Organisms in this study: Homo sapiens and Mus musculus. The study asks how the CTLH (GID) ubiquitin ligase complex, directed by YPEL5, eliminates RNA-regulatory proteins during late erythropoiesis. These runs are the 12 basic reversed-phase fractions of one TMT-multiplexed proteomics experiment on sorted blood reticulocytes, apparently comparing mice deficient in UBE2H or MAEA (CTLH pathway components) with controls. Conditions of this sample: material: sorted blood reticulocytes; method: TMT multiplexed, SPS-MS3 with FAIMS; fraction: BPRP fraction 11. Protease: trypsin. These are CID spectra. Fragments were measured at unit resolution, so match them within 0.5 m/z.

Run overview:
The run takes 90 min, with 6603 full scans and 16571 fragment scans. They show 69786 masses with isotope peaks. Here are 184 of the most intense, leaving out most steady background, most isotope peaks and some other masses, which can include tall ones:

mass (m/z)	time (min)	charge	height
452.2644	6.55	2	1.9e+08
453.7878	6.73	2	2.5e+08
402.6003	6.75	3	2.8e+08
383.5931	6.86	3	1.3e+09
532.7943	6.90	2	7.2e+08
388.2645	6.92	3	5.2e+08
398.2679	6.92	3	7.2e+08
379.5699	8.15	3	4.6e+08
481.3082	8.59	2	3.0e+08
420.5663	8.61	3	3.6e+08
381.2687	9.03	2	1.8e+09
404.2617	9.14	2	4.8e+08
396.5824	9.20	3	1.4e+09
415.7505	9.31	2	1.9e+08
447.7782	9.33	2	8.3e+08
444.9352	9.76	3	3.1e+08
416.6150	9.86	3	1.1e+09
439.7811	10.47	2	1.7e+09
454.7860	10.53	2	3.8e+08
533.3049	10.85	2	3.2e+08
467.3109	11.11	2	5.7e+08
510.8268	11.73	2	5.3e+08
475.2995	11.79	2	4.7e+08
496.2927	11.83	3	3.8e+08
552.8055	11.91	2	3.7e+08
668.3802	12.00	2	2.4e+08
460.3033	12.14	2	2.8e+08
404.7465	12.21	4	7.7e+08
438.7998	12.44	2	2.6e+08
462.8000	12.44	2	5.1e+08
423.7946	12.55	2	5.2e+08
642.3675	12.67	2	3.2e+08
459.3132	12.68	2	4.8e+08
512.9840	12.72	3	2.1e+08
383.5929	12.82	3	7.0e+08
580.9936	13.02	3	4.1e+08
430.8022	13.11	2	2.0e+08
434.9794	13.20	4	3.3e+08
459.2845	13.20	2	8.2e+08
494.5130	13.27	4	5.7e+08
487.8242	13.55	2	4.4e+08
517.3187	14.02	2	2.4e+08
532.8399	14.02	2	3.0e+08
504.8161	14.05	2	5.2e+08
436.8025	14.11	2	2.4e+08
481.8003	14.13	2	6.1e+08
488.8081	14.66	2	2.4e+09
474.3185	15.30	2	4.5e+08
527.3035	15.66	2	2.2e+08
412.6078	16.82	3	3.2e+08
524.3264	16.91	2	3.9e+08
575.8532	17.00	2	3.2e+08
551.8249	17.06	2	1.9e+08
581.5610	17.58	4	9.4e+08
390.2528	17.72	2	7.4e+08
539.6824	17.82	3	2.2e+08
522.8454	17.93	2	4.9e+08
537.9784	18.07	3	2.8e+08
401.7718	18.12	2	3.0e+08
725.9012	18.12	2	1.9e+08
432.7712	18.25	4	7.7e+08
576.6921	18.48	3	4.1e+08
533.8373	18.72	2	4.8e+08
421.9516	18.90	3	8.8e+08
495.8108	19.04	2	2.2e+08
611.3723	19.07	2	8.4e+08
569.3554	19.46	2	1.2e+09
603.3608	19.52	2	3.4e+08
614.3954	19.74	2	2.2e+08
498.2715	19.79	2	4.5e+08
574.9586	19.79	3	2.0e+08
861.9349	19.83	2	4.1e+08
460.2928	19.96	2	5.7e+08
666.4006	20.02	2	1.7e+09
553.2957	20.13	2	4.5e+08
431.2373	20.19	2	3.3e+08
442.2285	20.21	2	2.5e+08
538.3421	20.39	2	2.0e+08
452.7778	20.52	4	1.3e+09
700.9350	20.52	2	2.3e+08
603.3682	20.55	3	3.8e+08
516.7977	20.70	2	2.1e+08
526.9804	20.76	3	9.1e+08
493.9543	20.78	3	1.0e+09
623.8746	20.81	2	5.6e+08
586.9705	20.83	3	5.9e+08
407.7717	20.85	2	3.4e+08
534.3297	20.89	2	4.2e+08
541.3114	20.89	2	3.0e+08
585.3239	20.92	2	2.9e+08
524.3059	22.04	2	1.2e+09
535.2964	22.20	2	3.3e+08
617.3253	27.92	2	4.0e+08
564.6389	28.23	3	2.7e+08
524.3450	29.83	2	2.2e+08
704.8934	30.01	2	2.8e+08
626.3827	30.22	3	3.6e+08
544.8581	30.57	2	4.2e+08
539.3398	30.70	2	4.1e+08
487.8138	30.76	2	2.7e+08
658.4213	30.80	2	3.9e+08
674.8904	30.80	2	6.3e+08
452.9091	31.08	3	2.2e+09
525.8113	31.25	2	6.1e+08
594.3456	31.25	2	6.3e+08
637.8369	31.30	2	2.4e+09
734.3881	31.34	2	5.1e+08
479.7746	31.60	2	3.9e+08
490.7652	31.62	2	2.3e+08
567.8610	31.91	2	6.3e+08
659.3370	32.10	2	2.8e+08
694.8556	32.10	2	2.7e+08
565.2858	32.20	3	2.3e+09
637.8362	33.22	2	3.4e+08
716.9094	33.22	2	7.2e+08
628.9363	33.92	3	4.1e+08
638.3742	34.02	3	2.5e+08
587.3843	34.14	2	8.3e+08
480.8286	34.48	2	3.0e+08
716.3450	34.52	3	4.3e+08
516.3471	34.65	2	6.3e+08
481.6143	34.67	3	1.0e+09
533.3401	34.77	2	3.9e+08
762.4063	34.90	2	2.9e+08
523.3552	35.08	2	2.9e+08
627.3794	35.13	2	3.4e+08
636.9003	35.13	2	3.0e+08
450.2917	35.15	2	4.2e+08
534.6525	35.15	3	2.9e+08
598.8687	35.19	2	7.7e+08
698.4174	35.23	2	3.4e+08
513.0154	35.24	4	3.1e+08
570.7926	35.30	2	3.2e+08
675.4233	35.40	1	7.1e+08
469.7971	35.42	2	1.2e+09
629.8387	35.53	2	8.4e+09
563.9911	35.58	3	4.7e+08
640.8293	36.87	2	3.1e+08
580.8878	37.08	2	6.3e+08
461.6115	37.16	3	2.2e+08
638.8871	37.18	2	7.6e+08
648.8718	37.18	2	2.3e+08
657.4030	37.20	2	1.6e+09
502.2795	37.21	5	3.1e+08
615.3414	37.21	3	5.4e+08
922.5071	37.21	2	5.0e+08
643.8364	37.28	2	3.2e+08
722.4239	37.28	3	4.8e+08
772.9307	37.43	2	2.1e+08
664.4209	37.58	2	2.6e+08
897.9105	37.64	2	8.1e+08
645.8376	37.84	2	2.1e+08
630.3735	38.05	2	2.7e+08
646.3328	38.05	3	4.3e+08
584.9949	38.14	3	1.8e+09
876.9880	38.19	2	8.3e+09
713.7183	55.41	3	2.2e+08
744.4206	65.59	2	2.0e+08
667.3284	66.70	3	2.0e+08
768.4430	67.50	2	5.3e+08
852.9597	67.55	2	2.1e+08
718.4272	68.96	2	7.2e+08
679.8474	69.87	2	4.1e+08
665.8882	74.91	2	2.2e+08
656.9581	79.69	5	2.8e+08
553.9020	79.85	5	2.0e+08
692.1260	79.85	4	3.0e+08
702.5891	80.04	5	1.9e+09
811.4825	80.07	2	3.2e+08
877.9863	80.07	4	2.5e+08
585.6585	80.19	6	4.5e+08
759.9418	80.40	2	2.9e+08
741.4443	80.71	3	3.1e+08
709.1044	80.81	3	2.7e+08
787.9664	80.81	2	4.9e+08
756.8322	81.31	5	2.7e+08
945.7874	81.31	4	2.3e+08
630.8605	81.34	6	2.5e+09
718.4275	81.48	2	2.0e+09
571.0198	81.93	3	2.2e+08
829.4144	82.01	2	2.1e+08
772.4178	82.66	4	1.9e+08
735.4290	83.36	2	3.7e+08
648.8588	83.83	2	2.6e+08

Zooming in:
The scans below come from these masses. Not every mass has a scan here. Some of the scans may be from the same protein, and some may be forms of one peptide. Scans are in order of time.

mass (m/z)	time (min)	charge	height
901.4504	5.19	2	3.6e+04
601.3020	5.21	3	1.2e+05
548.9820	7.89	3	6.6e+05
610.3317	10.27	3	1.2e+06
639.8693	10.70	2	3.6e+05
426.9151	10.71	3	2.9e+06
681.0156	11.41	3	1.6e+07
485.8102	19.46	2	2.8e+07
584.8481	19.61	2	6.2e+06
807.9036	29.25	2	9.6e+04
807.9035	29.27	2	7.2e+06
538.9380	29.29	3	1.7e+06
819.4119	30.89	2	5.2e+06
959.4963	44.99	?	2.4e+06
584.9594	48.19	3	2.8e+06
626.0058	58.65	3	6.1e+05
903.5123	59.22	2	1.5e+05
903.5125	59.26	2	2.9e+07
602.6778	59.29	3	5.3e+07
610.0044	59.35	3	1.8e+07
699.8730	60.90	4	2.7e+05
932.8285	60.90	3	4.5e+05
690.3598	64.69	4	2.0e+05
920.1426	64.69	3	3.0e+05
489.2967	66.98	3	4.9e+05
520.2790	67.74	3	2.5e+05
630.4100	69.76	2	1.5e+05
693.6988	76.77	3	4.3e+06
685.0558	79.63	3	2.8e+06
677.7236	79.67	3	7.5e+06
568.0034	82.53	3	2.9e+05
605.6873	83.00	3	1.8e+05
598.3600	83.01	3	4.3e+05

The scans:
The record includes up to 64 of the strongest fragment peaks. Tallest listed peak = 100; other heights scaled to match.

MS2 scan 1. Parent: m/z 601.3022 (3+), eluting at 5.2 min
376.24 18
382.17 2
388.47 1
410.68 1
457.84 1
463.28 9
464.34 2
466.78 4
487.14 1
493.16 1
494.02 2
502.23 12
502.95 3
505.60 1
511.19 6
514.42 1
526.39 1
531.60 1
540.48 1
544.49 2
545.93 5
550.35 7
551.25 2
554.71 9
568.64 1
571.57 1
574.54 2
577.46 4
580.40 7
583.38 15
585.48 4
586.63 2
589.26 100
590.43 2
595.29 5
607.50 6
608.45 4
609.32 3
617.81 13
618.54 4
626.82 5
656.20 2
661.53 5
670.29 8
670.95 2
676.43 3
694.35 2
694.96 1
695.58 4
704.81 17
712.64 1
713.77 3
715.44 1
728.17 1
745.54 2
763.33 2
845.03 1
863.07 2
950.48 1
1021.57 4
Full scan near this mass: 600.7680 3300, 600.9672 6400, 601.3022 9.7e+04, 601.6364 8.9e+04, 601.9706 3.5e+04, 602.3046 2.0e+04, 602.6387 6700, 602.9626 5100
Top hit: (tmt)-NSGSNSSSASSGSSK(tmt) (confident, 99%)
Source protein: E3 ubiquitin-protein ligase RNF10 (Rnf10, Q3UIW5)
Labelled peaks: b11-H2O++ at 589.26 | y1 at 376.24 | b14-H2O++ at 704.81 | b12-H2O++ at 617.81 | b9-H2O++ at 502.23 | y2 at 463.28 | b10++ at 554.71 | b13++ at 670.29 | y3 at 550.35 | b9++ at 511.19 | y4 at 607.50 | b12++ at 626.82 | b9 at 1021.57 | b8-H2O++ at 466.78 | b14++ at 713.77 | y5-H2O at 676.43 | y5 at 694.35 | y3 isotope at 551.25 | y2 isotope at 464.34

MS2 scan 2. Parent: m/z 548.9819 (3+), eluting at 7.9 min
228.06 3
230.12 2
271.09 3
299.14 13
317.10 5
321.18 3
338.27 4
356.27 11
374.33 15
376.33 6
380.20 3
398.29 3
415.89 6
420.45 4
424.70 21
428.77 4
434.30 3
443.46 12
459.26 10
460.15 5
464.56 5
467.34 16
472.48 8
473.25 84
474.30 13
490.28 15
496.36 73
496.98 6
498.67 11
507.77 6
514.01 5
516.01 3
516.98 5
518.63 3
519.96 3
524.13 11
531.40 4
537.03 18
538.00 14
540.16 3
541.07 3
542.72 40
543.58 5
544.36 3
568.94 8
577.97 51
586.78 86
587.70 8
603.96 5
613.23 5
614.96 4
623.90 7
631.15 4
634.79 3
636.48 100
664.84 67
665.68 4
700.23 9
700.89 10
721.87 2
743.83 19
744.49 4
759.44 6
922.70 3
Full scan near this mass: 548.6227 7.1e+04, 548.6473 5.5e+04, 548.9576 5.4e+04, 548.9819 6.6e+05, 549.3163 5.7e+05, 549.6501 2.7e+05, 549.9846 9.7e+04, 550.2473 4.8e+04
Top hit: SASAGPAGESK(tmt)PK(tmt) (confident, 99%)
Source protein: E3 ubiquitin-protein ligase RNF10 (Rnf10, Q3UIW5)
Labelled peaks: y8++ at 636.48 | b11++ at 586.78 | y2 at 473.25 | y11+++ at 496.36 | y9++ at 664.84 | b11-H2O++ at 577.97 | y11++ at 743.83 | b5 at 374.33 | y2 isotope at 474.30 | b4-H2O at 299.14 | y5++ at 524.13 | y10++ at 700.89 | y1 at 376.33

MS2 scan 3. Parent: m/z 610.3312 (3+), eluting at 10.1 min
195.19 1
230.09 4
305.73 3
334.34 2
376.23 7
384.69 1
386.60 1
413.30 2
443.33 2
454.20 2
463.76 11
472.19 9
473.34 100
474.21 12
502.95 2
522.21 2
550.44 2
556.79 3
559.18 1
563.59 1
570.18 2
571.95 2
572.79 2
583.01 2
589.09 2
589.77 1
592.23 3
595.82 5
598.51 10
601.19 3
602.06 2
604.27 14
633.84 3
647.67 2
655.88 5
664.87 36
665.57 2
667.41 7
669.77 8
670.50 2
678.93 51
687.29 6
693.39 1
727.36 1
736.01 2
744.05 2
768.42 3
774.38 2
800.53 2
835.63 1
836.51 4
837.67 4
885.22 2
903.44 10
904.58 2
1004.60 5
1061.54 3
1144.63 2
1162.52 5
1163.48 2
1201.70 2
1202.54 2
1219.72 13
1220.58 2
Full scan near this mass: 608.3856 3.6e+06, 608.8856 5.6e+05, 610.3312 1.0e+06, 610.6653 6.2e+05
Top hit: (tmt)-LESQSETGTGHPK(tmt) (confident, 99%)
Source protein: Piezo-type mechanosensitive ion channel component 1 (Piezo1, E2JF22)
Labelled peaks: y2 at 473.34 | b11++ at 678.93 | p-H2O+++ at 604.27 | b10 at 1219.72 | y2 isotope at 474.21 | y7++ at 463.76 | b6 at 903.44 | b2 at 472.19 | b11-H2O++ at 669.77 | y4 at 667.41 | y1 at 376.23 | b4 at 687.29 | b7 at 1004.60 | b9 at 1162.52 | y5 at 768.42 | b8 at 1061.54 | y3++ at 305.73 | b6 isotope at 904.58 | b9-H2O++ at 572.79 | b5 at 774.38 | y12++ at 744.05 | b8-H2O++ at 522.21 | b6-H2O++ at 443.33 | b10 isotope at 1220.58 | b9 isotope at 1163.48

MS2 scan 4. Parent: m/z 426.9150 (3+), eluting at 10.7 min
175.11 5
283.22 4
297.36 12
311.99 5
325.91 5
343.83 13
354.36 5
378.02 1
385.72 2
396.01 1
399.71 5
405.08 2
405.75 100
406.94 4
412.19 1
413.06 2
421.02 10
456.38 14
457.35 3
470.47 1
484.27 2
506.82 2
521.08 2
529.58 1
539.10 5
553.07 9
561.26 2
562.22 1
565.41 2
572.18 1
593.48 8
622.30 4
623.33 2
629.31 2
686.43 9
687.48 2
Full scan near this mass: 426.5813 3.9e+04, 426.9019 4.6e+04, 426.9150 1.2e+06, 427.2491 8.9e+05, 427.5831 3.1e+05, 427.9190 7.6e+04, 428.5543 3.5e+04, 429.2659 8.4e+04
Top hit: (tmt)-ILHGGM(ox)IHR (confident, 99%)
Source protein: 55 kDa erythrocyte membrane protein (Mpp1, P70290)
Labelled peaks: b2 at 456.38 | y6++ at 343.83 | b3++ at 297.36 | p-H2O+++ at 421.02 | y6 at 686.43 | b8++ at 553.07 | b3 at 593.48 | b5++ at 354.36 | y1 at 175.11 | b4++ at 325.91 | b2 isotope at 457.35 | a3 at 565.41 | y5 at 629.31 | y6 isotope at 687.48

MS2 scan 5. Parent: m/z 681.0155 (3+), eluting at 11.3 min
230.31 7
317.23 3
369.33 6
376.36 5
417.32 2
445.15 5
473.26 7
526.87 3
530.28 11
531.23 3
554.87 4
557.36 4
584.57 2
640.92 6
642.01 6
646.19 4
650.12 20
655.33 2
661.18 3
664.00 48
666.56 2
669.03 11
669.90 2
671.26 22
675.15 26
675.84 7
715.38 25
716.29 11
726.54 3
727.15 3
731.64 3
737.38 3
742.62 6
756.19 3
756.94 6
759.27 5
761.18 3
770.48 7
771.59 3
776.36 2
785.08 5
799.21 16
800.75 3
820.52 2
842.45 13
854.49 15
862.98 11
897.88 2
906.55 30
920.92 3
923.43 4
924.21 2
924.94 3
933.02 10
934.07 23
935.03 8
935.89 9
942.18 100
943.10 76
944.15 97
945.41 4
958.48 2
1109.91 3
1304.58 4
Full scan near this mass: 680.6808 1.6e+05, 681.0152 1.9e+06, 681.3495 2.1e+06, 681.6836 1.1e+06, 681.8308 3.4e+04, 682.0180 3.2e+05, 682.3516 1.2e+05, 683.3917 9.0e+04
Top hit: unassigned

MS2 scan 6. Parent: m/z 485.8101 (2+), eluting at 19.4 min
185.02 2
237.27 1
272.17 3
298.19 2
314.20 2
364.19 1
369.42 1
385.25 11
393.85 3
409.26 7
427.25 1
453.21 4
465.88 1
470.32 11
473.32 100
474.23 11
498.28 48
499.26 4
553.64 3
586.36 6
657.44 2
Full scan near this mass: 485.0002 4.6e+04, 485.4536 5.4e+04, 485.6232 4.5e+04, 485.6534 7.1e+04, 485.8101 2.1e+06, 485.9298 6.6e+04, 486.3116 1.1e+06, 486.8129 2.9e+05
Top hit: LAEALPK(tmt) (confident, 98%)
Source protein: Transcription factor BTF3 (Btf3, Q64152)
Labelled peaks: y2 at 473.32 | b5 at 498.28 | b4 at 385.25 | a5 at 470.32 | y2 isotope at 474.23 | y3 at 586.36 | b5 isotope at 499.26 | y5++ at 393.85 | y4 at 657.44 | b3 at 314.20

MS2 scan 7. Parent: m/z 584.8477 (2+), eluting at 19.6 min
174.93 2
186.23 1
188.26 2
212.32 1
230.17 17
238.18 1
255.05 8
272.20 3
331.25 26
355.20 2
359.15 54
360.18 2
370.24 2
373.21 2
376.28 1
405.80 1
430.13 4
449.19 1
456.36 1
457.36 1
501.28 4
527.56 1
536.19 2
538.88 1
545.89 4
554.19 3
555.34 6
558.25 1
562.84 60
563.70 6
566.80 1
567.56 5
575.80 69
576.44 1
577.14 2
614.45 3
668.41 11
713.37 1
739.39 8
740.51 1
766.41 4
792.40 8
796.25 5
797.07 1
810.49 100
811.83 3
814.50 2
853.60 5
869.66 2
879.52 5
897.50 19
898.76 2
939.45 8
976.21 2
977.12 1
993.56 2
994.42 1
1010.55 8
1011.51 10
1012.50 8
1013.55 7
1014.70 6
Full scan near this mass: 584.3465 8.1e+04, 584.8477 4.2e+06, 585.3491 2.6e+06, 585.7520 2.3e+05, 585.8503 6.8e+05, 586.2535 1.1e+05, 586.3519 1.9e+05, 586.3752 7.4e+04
Top hit: (tmt)-EPVLAGTPR (confident, 99%)
Source protein: Piezo-type mechanosensitive ion channel component 1 (Piezo1, E2JF22)
Labelled peaks: y8 at 810.49 | p-H2O++ at 575.80 | b1 at 359.15 | a1 at 331.25 | b7 at 897.50 | b4 at 668.41 | b5 at 739.39 | y8-H2O at 792.40 | y2-NH3 at 255.05 | b3 at 555.34 | b7-H2O at 879.52 | y5 at 501.28 | y4 at 430.13 | y2 at 272.20 | y6 at 614.45 | b1 isotope at 360.18 | b5 isotope at 740.51

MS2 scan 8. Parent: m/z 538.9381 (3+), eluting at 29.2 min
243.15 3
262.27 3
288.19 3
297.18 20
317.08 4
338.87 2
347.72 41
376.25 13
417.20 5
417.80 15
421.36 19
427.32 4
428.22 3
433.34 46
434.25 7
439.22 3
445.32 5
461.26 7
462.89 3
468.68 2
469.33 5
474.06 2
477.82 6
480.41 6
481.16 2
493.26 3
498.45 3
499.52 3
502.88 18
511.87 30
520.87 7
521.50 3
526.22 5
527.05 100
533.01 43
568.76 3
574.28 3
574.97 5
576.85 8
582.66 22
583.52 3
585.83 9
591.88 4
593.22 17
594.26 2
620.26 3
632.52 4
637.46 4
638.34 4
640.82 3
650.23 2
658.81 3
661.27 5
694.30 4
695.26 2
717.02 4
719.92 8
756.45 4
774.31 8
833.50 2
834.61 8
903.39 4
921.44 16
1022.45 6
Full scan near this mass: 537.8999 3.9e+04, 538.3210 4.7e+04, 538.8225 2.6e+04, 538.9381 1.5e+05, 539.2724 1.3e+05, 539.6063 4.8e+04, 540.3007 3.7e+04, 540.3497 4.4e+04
Top hit: TGGTQTDLFTC(cam)GK(tmt) (confident, 99%)
Source protein: Transcription elongation factor A protein 1 (Tcea1, P10711) (or a close relative)
Labelled peaks: y2 at 433.34 | p-H2O+++ at 533.01 | y4++ at 347.72 | b10++ at 511.87 | b11-H2O++ at 582.66 | y3++ at 297.18 | y5++ at 421.36 | b10-H2O++ at 502.88 | y3 at 593.22 | b9 at 921.44 | y1 at 376.25 | y8++ at 585.83 | b8 at 774.31 | y8-H2O++ at 576.85 | y2 isotope at 434.25 | b10 at 1022.45 | y6++ at 477.82 | b7 at 661.27 | b5 at 445.32 | b9-H2O at 903.39 | b4 at 317.08 | y4 at 694.30 | b12++ at 620.26 | y3 isotope at 594.26

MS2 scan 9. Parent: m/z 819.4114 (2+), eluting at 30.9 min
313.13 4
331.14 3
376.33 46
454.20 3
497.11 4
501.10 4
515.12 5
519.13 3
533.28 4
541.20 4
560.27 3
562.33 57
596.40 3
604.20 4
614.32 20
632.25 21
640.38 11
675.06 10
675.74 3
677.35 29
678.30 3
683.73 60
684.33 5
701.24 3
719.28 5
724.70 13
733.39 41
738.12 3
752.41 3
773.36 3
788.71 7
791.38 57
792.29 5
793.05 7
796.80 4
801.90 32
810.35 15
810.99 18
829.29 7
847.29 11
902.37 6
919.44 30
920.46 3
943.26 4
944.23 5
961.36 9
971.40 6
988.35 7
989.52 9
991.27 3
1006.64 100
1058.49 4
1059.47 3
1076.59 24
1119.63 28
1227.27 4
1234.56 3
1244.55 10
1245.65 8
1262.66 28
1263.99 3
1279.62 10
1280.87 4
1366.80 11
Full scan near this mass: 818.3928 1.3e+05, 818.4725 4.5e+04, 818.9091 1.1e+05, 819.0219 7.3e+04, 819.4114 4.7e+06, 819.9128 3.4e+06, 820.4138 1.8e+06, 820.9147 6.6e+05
Top hit: TAVSC(cam)LSQNDWK(tmt) (confident, 99%)
Source protein: DCN1-like protein 1 (Dcun1d1, Q9QZ73)
Labelled peaks: y6 at 1006.64 | y9++ at 683.73 | y4 at 791.38 | y2 at 562.33 | y1 at 376.33 | y10++ at 733.39 | y5 at 919.44 | y3 at 677.35 | y7 at 1119.63 | b11 or y8-NH3 at 1262.66 | b10 at 1076.59 | b6 at 632.25 | b6-H2O at 614.32 | p-H2O++ at 810.35 | y9 at 1366.80 | y8++ at 640.38 | b8 at 847.29 | y9-H2O++ at 675.06 | b11-H2O at 1244.55 | y8 at 1279.62 | b9 at 961.36 | y6-NH3 at 989.52 | y6-H2O at 988.35 | b8-H2O at 829.29 | y5-NH3 at 902.37 | b7 at 719.28 | y4 isotope at 792.29 | b5-H2O at 501.10 | b10-H2O at 1058.49 | y7++ at 560.27 | a4 at 331.14 | b5 at 519.13 | b7-H2O at 701.24 | y3 isotope at 678.30 | y5 isotope at 920.46 | a11 at 1234.56 | y4-H2O at 773.36

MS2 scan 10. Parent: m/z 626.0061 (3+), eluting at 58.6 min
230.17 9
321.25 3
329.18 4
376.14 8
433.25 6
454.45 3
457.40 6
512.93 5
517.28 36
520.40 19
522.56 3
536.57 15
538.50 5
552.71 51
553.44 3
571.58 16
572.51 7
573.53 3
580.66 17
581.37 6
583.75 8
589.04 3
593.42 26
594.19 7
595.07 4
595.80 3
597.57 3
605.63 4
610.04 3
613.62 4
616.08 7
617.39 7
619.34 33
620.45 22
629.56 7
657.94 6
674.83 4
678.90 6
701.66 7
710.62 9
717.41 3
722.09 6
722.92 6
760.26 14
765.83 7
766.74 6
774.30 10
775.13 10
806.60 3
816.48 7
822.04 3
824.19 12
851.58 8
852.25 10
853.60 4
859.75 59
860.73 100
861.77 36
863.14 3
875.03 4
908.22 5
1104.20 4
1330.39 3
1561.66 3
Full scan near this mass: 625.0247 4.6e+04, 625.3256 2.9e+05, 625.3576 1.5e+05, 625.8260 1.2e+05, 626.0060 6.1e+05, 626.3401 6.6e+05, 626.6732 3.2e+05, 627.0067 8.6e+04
Top hit: (tmt)-VQNMALYADVSGK(tmt) + a sodium ion in place of a proton (+21.982 Da) (site open) (probable, 90%)
Source protein: Translocon-associated protein subunit delta (Ssr4, Q62186)
Labelled peaks: y8++ at 552.71 | y4 at 619.34 | y3 at 520.40 | b3 at 571.58 | y12++ at 774.30 | y11++ at 710.62 | y1 at 376.14 | b3 isotope at 572.51 | b9++ at 629.56 | y2 at 433.25 | b2 at 457.40 | b10++ at 678.90 | b1 at 329.18 | b3-H2O at 553.44

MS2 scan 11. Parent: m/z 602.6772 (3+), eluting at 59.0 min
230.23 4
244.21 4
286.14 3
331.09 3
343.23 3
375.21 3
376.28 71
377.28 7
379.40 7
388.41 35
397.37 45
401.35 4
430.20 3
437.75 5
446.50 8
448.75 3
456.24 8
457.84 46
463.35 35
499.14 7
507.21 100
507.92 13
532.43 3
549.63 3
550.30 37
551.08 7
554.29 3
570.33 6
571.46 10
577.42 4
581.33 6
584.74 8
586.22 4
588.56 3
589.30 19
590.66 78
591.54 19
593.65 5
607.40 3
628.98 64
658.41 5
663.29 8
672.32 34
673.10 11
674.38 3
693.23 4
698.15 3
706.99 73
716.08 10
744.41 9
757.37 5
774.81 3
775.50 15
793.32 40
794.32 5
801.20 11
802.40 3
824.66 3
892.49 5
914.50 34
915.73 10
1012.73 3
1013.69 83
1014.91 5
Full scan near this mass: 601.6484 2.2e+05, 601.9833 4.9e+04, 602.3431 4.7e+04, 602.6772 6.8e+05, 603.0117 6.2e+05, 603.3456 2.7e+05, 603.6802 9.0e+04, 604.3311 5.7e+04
Top hit: (tmt)-SIQADGLVWGSSK(tmt) (confident, 99%)
Source protein: Elongation factor 1-beta (Eef1b, O70251) (or a close relative)
Labelled peaks: b8++ at 507.21 | b8 at 1013.69 | b12-H2O++ at 706.99 | y1 at 376.28 | b10++ at 628.98 | b7++ at 457.84 | y5++ at 397.37 | y5 at 793.32 | y3 at 550.30 | y2 at 463.35 | b7 at 914.50 | b11++ at 672.32 | y9++ or y4-H2O at 589.30 | y5-H2O at 775.50 | b6 at 801.20 | b12++ at 716.08 | b5 at 744.41 | y6++ or y2-NH3 at 446.50 | y1 isotope at 377.28 | y5 isotope at 794.32 | y6 at 892.49 | b6++ at 401.35 | b6 isotope at 802.40 | y4 at 607.40 | b2 at 430.20

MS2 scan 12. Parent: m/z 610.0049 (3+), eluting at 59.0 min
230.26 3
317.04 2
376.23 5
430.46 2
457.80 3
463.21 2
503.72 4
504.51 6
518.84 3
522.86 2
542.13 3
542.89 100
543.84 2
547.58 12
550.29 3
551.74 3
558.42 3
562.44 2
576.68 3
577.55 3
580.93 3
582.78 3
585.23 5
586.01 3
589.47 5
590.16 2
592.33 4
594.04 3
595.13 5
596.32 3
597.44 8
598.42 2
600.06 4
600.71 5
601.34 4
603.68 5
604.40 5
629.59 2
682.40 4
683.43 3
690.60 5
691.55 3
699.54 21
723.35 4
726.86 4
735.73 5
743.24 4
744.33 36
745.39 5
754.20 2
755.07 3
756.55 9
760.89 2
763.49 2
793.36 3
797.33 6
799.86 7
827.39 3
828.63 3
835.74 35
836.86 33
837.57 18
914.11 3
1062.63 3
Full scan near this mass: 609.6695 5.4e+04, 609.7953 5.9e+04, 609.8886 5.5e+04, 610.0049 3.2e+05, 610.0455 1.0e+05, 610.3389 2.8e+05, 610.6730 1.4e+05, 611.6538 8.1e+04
Top hit: unknown

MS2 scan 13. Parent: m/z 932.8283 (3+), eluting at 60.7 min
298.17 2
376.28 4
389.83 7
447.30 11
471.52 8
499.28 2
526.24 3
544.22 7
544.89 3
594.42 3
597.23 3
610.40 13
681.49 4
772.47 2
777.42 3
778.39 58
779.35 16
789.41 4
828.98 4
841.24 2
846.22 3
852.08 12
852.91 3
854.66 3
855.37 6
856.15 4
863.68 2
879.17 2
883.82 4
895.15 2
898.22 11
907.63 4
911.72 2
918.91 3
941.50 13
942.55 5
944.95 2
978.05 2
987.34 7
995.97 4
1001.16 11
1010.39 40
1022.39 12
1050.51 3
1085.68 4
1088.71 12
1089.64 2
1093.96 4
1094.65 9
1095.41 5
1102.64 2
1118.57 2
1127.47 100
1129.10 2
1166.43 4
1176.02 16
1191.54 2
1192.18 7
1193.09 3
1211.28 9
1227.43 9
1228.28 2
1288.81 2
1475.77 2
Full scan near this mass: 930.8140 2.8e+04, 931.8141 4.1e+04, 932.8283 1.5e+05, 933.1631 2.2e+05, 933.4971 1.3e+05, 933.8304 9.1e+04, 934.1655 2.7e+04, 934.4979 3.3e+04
Top hit: TELAEPIAIRPTSETVM(ox)YPAYAK(tmt) (confident, 99%)
Source protein: Bifunctional glutamate/proline--tRNA ligase (Eprs1, Q8CGC7)
Labelled peaks: y18++ at 1127.47 | y5 at 778.39 | b18++ at 1010.39 | b21++ at 1176.02 | y5 isotope at 779.35 | y6 at 941.50 | y3 at 610.40 | y16++ at 1022.39 | y13++ at 852.08 | y7 at 1088.71 | y2 at 447.30 | b18-H2O++ at 1001.16 | b10 at 1094.65 | y20++ at 1227.43 | b22++ at 1211.28 | y6++ at 471.52 | b5 at 544.22 | y5++ at 389.83 | y6 isotope at 942.55 | y1 at 376.28 | b20++ at 1093.96 | y8++ at 594.42 | b5-H2O at 526.24 | y7++ at 544.89 | y7 isotope at 1089.64 | y9 at 1288.81

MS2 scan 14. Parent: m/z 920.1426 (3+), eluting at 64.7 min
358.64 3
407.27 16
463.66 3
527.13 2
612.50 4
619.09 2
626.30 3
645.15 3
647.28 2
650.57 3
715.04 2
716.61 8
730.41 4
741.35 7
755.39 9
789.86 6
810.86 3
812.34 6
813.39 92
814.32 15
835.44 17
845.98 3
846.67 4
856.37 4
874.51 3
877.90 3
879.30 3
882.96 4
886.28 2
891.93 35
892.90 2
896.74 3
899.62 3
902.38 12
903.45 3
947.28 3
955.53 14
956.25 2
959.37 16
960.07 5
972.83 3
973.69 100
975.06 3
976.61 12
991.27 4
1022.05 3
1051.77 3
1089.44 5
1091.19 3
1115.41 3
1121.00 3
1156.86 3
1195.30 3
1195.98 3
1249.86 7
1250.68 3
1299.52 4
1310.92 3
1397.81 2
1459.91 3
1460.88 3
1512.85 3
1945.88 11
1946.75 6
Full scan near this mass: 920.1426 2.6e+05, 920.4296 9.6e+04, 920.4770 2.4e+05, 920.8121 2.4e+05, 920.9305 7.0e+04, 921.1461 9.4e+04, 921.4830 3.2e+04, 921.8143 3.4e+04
Top hit: (tmt)-IC(cam)SHEVPSC(cam)PIC(cam)LYPPTAAK(tmt) (confident, 99%)
Source protein: E3 ubiquitin-protein ligase RNF10 (Rnf10, Q3UIW5)
Labelled peaks: b14++ at 973.69 | y6 at 813.39 | b13++ at 891.93 | b12++ at 835.44 | y7-NH3 at 959.37 | y6++ at 407.27 | y6 isotope at 814.32 | b6 at 955.53 | y7 at 976.61 | y14++ at 902.38 | b14 at 1945.88 | b11++ at 755.39 | y5 at 716.61 | b14 isotope at 1946.75 | y8 at 1089.44 | y11++ at 730.41 | b9 at 1299.52 | b5 at 856.37 | b13-H2O++ at 882.96 | b18++ at 1156.86 | y11 at 1459.91 | b17++ at 1121.00 | y11 isotope at 1460.88 | b15++ at 1022.05

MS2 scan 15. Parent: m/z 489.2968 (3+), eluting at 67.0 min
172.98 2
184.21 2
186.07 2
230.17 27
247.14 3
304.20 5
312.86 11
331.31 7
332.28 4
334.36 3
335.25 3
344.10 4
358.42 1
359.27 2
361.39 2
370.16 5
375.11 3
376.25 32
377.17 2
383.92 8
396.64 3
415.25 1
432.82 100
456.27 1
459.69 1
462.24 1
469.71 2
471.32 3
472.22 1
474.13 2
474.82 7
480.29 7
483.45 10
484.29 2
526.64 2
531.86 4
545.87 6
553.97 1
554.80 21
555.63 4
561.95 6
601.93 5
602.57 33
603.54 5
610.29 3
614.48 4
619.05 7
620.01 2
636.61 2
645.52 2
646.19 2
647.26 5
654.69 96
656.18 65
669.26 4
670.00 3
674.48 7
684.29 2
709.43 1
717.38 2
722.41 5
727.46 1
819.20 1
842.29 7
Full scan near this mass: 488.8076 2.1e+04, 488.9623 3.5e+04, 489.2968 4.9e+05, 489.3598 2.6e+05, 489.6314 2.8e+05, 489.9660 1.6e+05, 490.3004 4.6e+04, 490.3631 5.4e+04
Top hit: (tmt)-NAAGALDLLK(tmt) + a sodium ion in place of a proton (+21.982 Da) (site open) (possible, 40%)
Source protein: Transcription elongation factor A protein 1 (Tcea1, P10711), if the peptide is right
Labelled peaks: b7++ at 432.82 | y3 at 602.57 | y1 at 376.25 | p-H2O+++ at 483.45 | b9++ at 545.87 | y9++ at 561.95 | y4-NH3 at 722.41 | y3 isotope at 603.54 | b5 at 614.48 | b1 at 344.10 | y2-H2O at 471.32 | y1-NH3 at 359.27 | y1 isotope at 377.17 | y2-H2O isotope at 472.22

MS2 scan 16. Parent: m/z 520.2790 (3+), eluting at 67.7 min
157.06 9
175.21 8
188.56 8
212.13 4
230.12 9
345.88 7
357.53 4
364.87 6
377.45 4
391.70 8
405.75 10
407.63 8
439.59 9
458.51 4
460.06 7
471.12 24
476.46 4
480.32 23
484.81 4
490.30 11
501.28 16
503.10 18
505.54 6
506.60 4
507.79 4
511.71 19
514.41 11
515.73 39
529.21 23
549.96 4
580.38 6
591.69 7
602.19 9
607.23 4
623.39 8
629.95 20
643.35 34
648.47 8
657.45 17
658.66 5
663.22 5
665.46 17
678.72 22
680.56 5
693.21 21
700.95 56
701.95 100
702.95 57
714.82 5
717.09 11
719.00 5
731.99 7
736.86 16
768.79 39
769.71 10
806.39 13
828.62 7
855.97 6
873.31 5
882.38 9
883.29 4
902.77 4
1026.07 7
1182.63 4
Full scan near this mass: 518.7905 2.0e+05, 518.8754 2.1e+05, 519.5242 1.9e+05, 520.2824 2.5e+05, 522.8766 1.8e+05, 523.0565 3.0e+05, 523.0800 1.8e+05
Top hit: unknown

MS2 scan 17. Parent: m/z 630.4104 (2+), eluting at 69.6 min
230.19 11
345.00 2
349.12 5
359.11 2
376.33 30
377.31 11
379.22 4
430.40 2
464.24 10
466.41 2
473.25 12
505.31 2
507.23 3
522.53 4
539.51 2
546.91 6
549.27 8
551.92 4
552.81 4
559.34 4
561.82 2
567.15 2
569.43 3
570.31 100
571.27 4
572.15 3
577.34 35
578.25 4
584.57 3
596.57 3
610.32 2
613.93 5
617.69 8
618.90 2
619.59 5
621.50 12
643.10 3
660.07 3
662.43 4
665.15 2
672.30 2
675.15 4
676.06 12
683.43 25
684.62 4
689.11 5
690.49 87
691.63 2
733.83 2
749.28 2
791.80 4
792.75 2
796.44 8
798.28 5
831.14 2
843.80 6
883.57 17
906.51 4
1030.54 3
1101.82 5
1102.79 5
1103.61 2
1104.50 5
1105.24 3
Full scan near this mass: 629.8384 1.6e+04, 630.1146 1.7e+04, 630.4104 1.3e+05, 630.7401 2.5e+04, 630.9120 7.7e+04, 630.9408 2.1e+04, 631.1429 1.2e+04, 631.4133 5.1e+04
Top hit: (tmt)-FSILPPK(tmt) (confident, 99%)
Source protein: Rap guanine nucleotide exchange factor 6 (RAPGEF6, Q8TEU7, Homo sapiens)
Labelled peaks: y3 at 570.31 | b4 at 690.49 | b3 at 577.34 | y1 at 376.33 | y4 at 683.43 | y6 at 883.57 | p-H2O++ at 621.50 | y2 at 473.25 | b2 at 464.24 | a3 at 549.27 | y5 at 796.44 | a1 at 349.12 | b3-H2O at 559.34 | b3 isotope at 578.25 | y3 isotope at 571.27 | a4 at 662.43 | y4 isotope at 684.62 | b4 isotope at 691.63

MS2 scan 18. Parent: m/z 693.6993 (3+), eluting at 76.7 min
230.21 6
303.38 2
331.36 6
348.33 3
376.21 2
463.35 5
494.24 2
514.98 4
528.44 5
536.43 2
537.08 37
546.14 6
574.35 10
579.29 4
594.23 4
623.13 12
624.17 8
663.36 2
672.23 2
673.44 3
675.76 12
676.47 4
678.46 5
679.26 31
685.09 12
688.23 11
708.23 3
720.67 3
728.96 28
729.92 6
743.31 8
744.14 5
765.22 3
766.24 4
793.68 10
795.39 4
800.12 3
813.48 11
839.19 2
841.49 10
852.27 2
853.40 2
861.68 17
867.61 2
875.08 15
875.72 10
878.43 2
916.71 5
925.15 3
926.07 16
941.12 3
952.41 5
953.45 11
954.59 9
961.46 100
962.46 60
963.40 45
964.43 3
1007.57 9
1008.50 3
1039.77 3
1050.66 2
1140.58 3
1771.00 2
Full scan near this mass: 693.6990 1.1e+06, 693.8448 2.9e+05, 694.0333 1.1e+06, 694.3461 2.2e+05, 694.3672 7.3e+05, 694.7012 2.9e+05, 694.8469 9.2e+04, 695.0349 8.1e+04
Top hit: (tmt)-TYEAALETIQNMSK(tmt) plus a sodium ion in place of a proton (+21.982 Da), site not determined (possible, 40%)
Source protein: 26S proteasome non-ATPase regulatory subunit 11 (Psmd11, Q8BG32), if the peptide is right
Labelled peaks: y11++ at 728.96 | y13++ at 875.08 | b3 at 623.13 | y12++ at 793.68 | b11++ at 743.31 | b1 at 331.36 | y2 at 463.35 | y3 at 594.23 | b4-H2O at 676.47 | b5 at 765.22 | b12-H2O++ at 800.12 | y4 at 708.23 | b2 at 494.24 | y1 at 376.21 | b6 at 878.43 | y7 at 1050.66

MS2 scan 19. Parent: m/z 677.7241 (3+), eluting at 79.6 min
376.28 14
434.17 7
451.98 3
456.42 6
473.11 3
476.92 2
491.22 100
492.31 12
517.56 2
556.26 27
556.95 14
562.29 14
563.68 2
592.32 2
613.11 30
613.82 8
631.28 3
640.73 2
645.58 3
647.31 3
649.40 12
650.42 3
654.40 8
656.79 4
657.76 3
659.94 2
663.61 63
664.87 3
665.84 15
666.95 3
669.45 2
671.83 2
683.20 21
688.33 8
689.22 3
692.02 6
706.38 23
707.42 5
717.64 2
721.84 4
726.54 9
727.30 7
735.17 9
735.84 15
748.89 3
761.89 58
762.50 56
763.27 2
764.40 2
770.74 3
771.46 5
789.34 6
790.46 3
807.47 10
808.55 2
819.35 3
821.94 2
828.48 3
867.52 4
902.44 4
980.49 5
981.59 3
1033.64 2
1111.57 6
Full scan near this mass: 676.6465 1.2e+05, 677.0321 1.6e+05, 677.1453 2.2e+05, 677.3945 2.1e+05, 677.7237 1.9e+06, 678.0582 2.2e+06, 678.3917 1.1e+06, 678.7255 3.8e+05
Top hit: (tmt)-ILPEQGLMLTGSADK(tmt) (confident, 99%)
Source protein: Phospholipase A-2-activating protein (Plaa, P27612)
Labelled peaks: y2 at 491.22 | b10++ at 663.61 | b13-H2O++ at 761.89 | b9++ at 613.11 | b8++ at 556.26 | y5 at 706.38 | b12++ at 735.84 | y3 at 562.29 | y1 at 376.28 | y2 isotope at 492.31 | y4 at 649.40 | y6 at 807.47 | b12-H2O++ at 726.54 | b2 at 456.42 | b8 at 1111.57 | y5 isotope at 707.42 | b6 at 867.52 | b14++ at 828.48 | y4 isotope at 650.42 | y6 isotope at 808.55

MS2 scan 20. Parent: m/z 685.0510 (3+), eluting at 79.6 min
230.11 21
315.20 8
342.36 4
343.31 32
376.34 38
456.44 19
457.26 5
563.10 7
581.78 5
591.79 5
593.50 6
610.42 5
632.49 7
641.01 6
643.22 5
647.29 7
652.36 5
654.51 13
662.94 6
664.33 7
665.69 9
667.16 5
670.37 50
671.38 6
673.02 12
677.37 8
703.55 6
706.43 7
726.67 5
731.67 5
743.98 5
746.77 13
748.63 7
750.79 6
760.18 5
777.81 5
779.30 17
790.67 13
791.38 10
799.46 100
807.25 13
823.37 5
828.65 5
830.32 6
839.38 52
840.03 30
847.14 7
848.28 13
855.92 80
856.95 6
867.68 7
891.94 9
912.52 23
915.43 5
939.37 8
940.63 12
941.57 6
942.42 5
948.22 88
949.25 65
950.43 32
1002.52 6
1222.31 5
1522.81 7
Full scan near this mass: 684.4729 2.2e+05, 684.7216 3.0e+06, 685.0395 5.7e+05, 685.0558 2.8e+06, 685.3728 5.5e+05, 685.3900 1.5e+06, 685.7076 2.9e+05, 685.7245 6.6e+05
Compared with scan 19, this peptide measures about 21.98 Da heavier. Recurring here: scan 19's b2, b6 and y1. Moved by the same mass, divided by the ion's charge: scan 19's b14++ to 839.38.
Top hit: (tmt)-ILPEQGLMLTGSADK(tmt) with a sodium ion in place of a proton (+21.982 Da) (unlocalised) (likely, 75%)
Source protein: Phospholipase A-2-activating protein (Plaa, P27612), if the peptide is right
Labelled peaks: y13++ at 799.46 | y14++ at 855.92 | b14++ at 839.38 | y1 at 376.34 | b1 at 343.31 | b2 at 456.44 | y13-H2O++ at 790.67 | y11-H2O++ at 677.37 | a1 at 315.20 | b13-H2O at 1522.81 | b6 at 867.68 | y14-H2O++ at 847.14 | y12++ at 750.79 | b12-H2O++ at 726.67 | b2 isotope at 457.26

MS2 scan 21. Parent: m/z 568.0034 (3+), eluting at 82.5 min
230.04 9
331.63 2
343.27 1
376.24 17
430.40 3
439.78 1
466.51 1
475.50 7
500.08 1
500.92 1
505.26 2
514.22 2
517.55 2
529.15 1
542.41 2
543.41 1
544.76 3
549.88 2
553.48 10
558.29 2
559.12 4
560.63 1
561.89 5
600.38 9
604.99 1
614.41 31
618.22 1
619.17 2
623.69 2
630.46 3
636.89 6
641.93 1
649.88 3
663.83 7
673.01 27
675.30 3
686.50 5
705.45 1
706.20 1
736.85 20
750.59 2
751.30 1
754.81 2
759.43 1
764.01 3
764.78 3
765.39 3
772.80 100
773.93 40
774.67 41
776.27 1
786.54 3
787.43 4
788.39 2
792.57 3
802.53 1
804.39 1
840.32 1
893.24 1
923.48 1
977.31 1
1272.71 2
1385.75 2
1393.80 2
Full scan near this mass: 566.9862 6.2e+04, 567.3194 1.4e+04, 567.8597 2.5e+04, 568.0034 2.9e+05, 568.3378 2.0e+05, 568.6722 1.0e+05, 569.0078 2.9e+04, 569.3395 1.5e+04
Top hit: no peptide assigned

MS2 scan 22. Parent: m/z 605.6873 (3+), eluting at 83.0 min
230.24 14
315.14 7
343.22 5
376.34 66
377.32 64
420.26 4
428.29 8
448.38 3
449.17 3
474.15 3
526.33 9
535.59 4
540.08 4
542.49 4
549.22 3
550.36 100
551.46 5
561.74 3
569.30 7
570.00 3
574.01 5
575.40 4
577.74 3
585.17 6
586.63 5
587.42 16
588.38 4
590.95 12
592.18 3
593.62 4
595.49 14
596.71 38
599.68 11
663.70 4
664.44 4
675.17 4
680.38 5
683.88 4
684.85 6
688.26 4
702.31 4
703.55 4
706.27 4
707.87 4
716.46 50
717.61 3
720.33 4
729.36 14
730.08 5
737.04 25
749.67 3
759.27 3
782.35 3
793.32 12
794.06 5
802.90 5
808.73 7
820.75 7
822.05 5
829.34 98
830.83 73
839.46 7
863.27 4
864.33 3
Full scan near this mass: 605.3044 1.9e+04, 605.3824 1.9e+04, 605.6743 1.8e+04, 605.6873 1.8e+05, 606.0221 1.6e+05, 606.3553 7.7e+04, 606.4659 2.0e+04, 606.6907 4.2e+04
Top hit: no reliable match

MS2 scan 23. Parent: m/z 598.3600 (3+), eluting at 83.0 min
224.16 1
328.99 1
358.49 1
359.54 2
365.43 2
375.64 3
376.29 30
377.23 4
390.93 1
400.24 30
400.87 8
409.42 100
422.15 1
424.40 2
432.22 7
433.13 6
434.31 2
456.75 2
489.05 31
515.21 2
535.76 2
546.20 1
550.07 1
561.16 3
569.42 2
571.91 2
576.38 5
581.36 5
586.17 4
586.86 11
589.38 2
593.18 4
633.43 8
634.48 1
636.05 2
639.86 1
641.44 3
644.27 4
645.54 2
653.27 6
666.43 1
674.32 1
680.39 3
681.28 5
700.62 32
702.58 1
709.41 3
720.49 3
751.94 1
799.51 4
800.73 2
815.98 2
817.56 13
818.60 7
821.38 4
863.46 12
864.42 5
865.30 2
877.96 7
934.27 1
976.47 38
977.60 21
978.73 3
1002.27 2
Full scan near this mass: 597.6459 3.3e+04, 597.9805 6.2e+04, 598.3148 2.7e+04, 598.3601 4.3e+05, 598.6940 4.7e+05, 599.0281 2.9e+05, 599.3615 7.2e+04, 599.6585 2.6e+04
Top hit: (tmt)-LIMEFLPSGSLK(tmt) (confident, 99%)
Source protein: Tyrosine-protein kinase JAK1 (Jak1, P52332)
Labelled peaks: y6++ at 409.42 | b6 at 976.47 | b11-H2O++ at 700.62 | b6++ at 489.05 | y1 at 376.29 | y6-H2O++ at 400.24 | b6 isotope at 977.60 | y6 at 817.56 | b5 at 863.46 | y4 at 633.43 | y6 isotope at 818.60 | b5 isotope at 864.42 | y3 at 576.38 | y6-H2O at 799.51 | y1 isotope at 377.23 | y5 at 720.49 | b11++ at 709.41 | y4 isotope at 634.48

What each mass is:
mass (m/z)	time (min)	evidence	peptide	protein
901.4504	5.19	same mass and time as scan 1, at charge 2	(tmt)-NSGSNSSSASSGSSK(tmt)	Rnf10
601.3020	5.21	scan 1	(tmt)-NSGSNSSSASSGSSK(tmt)	Rnf10
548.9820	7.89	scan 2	SASAGPAGESK(tmt)PK(tmt)	Rnf10
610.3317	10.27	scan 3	(tmt)-LESQSETGTGHPK(tmt)	Piezo1
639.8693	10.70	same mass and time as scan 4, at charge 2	(tmt)-ILHGGM(ox)IHR	Mpp1
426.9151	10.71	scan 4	(tmt)-ILHGGM(ox)IHR	Mpp1
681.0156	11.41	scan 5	unassigned	-
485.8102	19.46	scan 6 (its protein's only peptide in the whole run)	LAEALPK(tmt)	Btf3 (rests on one peptide)
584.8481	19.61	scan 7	(tmt)-EPVLAGTPR	Piezo1
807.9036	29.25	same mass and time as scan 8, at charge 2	TGGTQTDLFTC(cam)GK(tmt)	Tcea1 (or a close relative)
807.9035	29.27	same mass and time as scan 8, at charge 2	TGGTQTDLFTC(cam)GK(tmt)	Tcea1 (or a close relative)
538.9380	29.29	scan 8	TGGTQTDLFTC(cam)GK(tmt)	Tcea1 (or a close relative)
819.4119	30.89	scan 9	TAVSC(cam)LSQNDWK(tmt)	Dcun1d1
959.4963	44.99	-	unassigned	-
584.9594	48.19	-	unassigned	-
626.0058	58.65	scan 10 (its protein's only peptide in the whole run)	(tmt)-VQNMALYADVSGK(tmt) with a sodium ion in place of a proton (+21.982 Da); the site is not settled	Ssr4 (rests on one peptide)
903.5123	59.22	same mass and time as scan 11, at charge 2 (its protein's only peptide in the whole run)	(tmt)-SIQADGLVWGSSK(tmt)	Eef1b (or a close relative) (rests on one peptide)
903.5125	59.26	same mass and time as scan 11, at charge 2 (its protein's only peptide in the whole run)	(tmt)-SIQADGLVWGSSK(tmt)	Eef1b (or a close relative) (rests on one peptide)
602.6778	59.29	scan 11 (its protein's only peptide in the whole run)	(tmt)-SIQADGLVWGSSK(tmt)	Eef1b (or a close relative) (rests on one peptide)
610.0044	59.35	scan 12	unassigned	-
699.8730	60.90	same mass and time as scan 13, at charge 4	TELAEPIAIRPTSETVM(ox)YPAYAK(tmt)	Eprs1
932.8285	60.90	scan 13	TELAEPIAIRPTSETVM(ox)YPAYAK(tmt)	Eprs1
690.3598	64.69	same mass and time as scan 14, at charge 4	(tmt)-IC(cam)SHEVPSC(cam)PIC(cam)LYPPTAAK(tmt)	Rnf10
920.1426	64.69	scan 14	(tmt)-IC(cam)SHEVPSC(cam)PIC(cam)LYPPTAAK(tmt)	Rnf10
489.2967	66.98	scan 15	(tmt)-NAAGALDLLK(tmt) with a sodium ion in place of a proton (+21.982 Da) (unlocalised) (only a guess)	Tcea1, if the peptide is right
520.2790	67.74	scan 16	unassigned	-
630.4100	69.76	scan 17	(tmt)-FSILPPK(tmt)	RAPGEF6
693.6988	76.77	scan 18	(tmt)-TYEAALETIQNMSK(tmt) + a sodium ion in place of a proton (+21.982 Da) (site open) (only a guess)	Psmd11, if the peptide is right
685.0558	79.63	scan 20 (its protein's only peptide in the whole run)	(tmt)-ILPEQGLMLTGSADK(tmt) and a sodium ion in place of a proton (+21.982 Da), position not fixed by the fragments (uncertain)	Plaa, if the peptide is right (rests on one peptide)
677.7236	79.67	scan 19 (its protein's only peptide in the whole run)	(tmt)-ILPEQGLMLTGSADK(tmt)	Plaa (rests on one peptide)
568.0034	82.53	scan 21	unassigned	-
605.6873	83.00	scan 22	unassigned	-
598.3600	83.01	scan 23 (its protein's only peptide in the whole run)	(tmt)-LIMEFLPSGSLK(tmt)	Jak1 (rests on one peptide)

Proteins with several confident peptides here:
- Scans 1, 2 and 14: 3 peptides of E3 ubiquitin-protein ligase RNF10 (Rnf10, Q3UIW5). These scans cover residues 18-32, 39-51 and 217-236 of its 804 residues.
- Scans 3 and 7: 2 peptides of Piezo-type mechanosensitive ion channel component 1 (Piezo1, E2JF22). These scans cover residues 1835-1856 of its 2547 residues.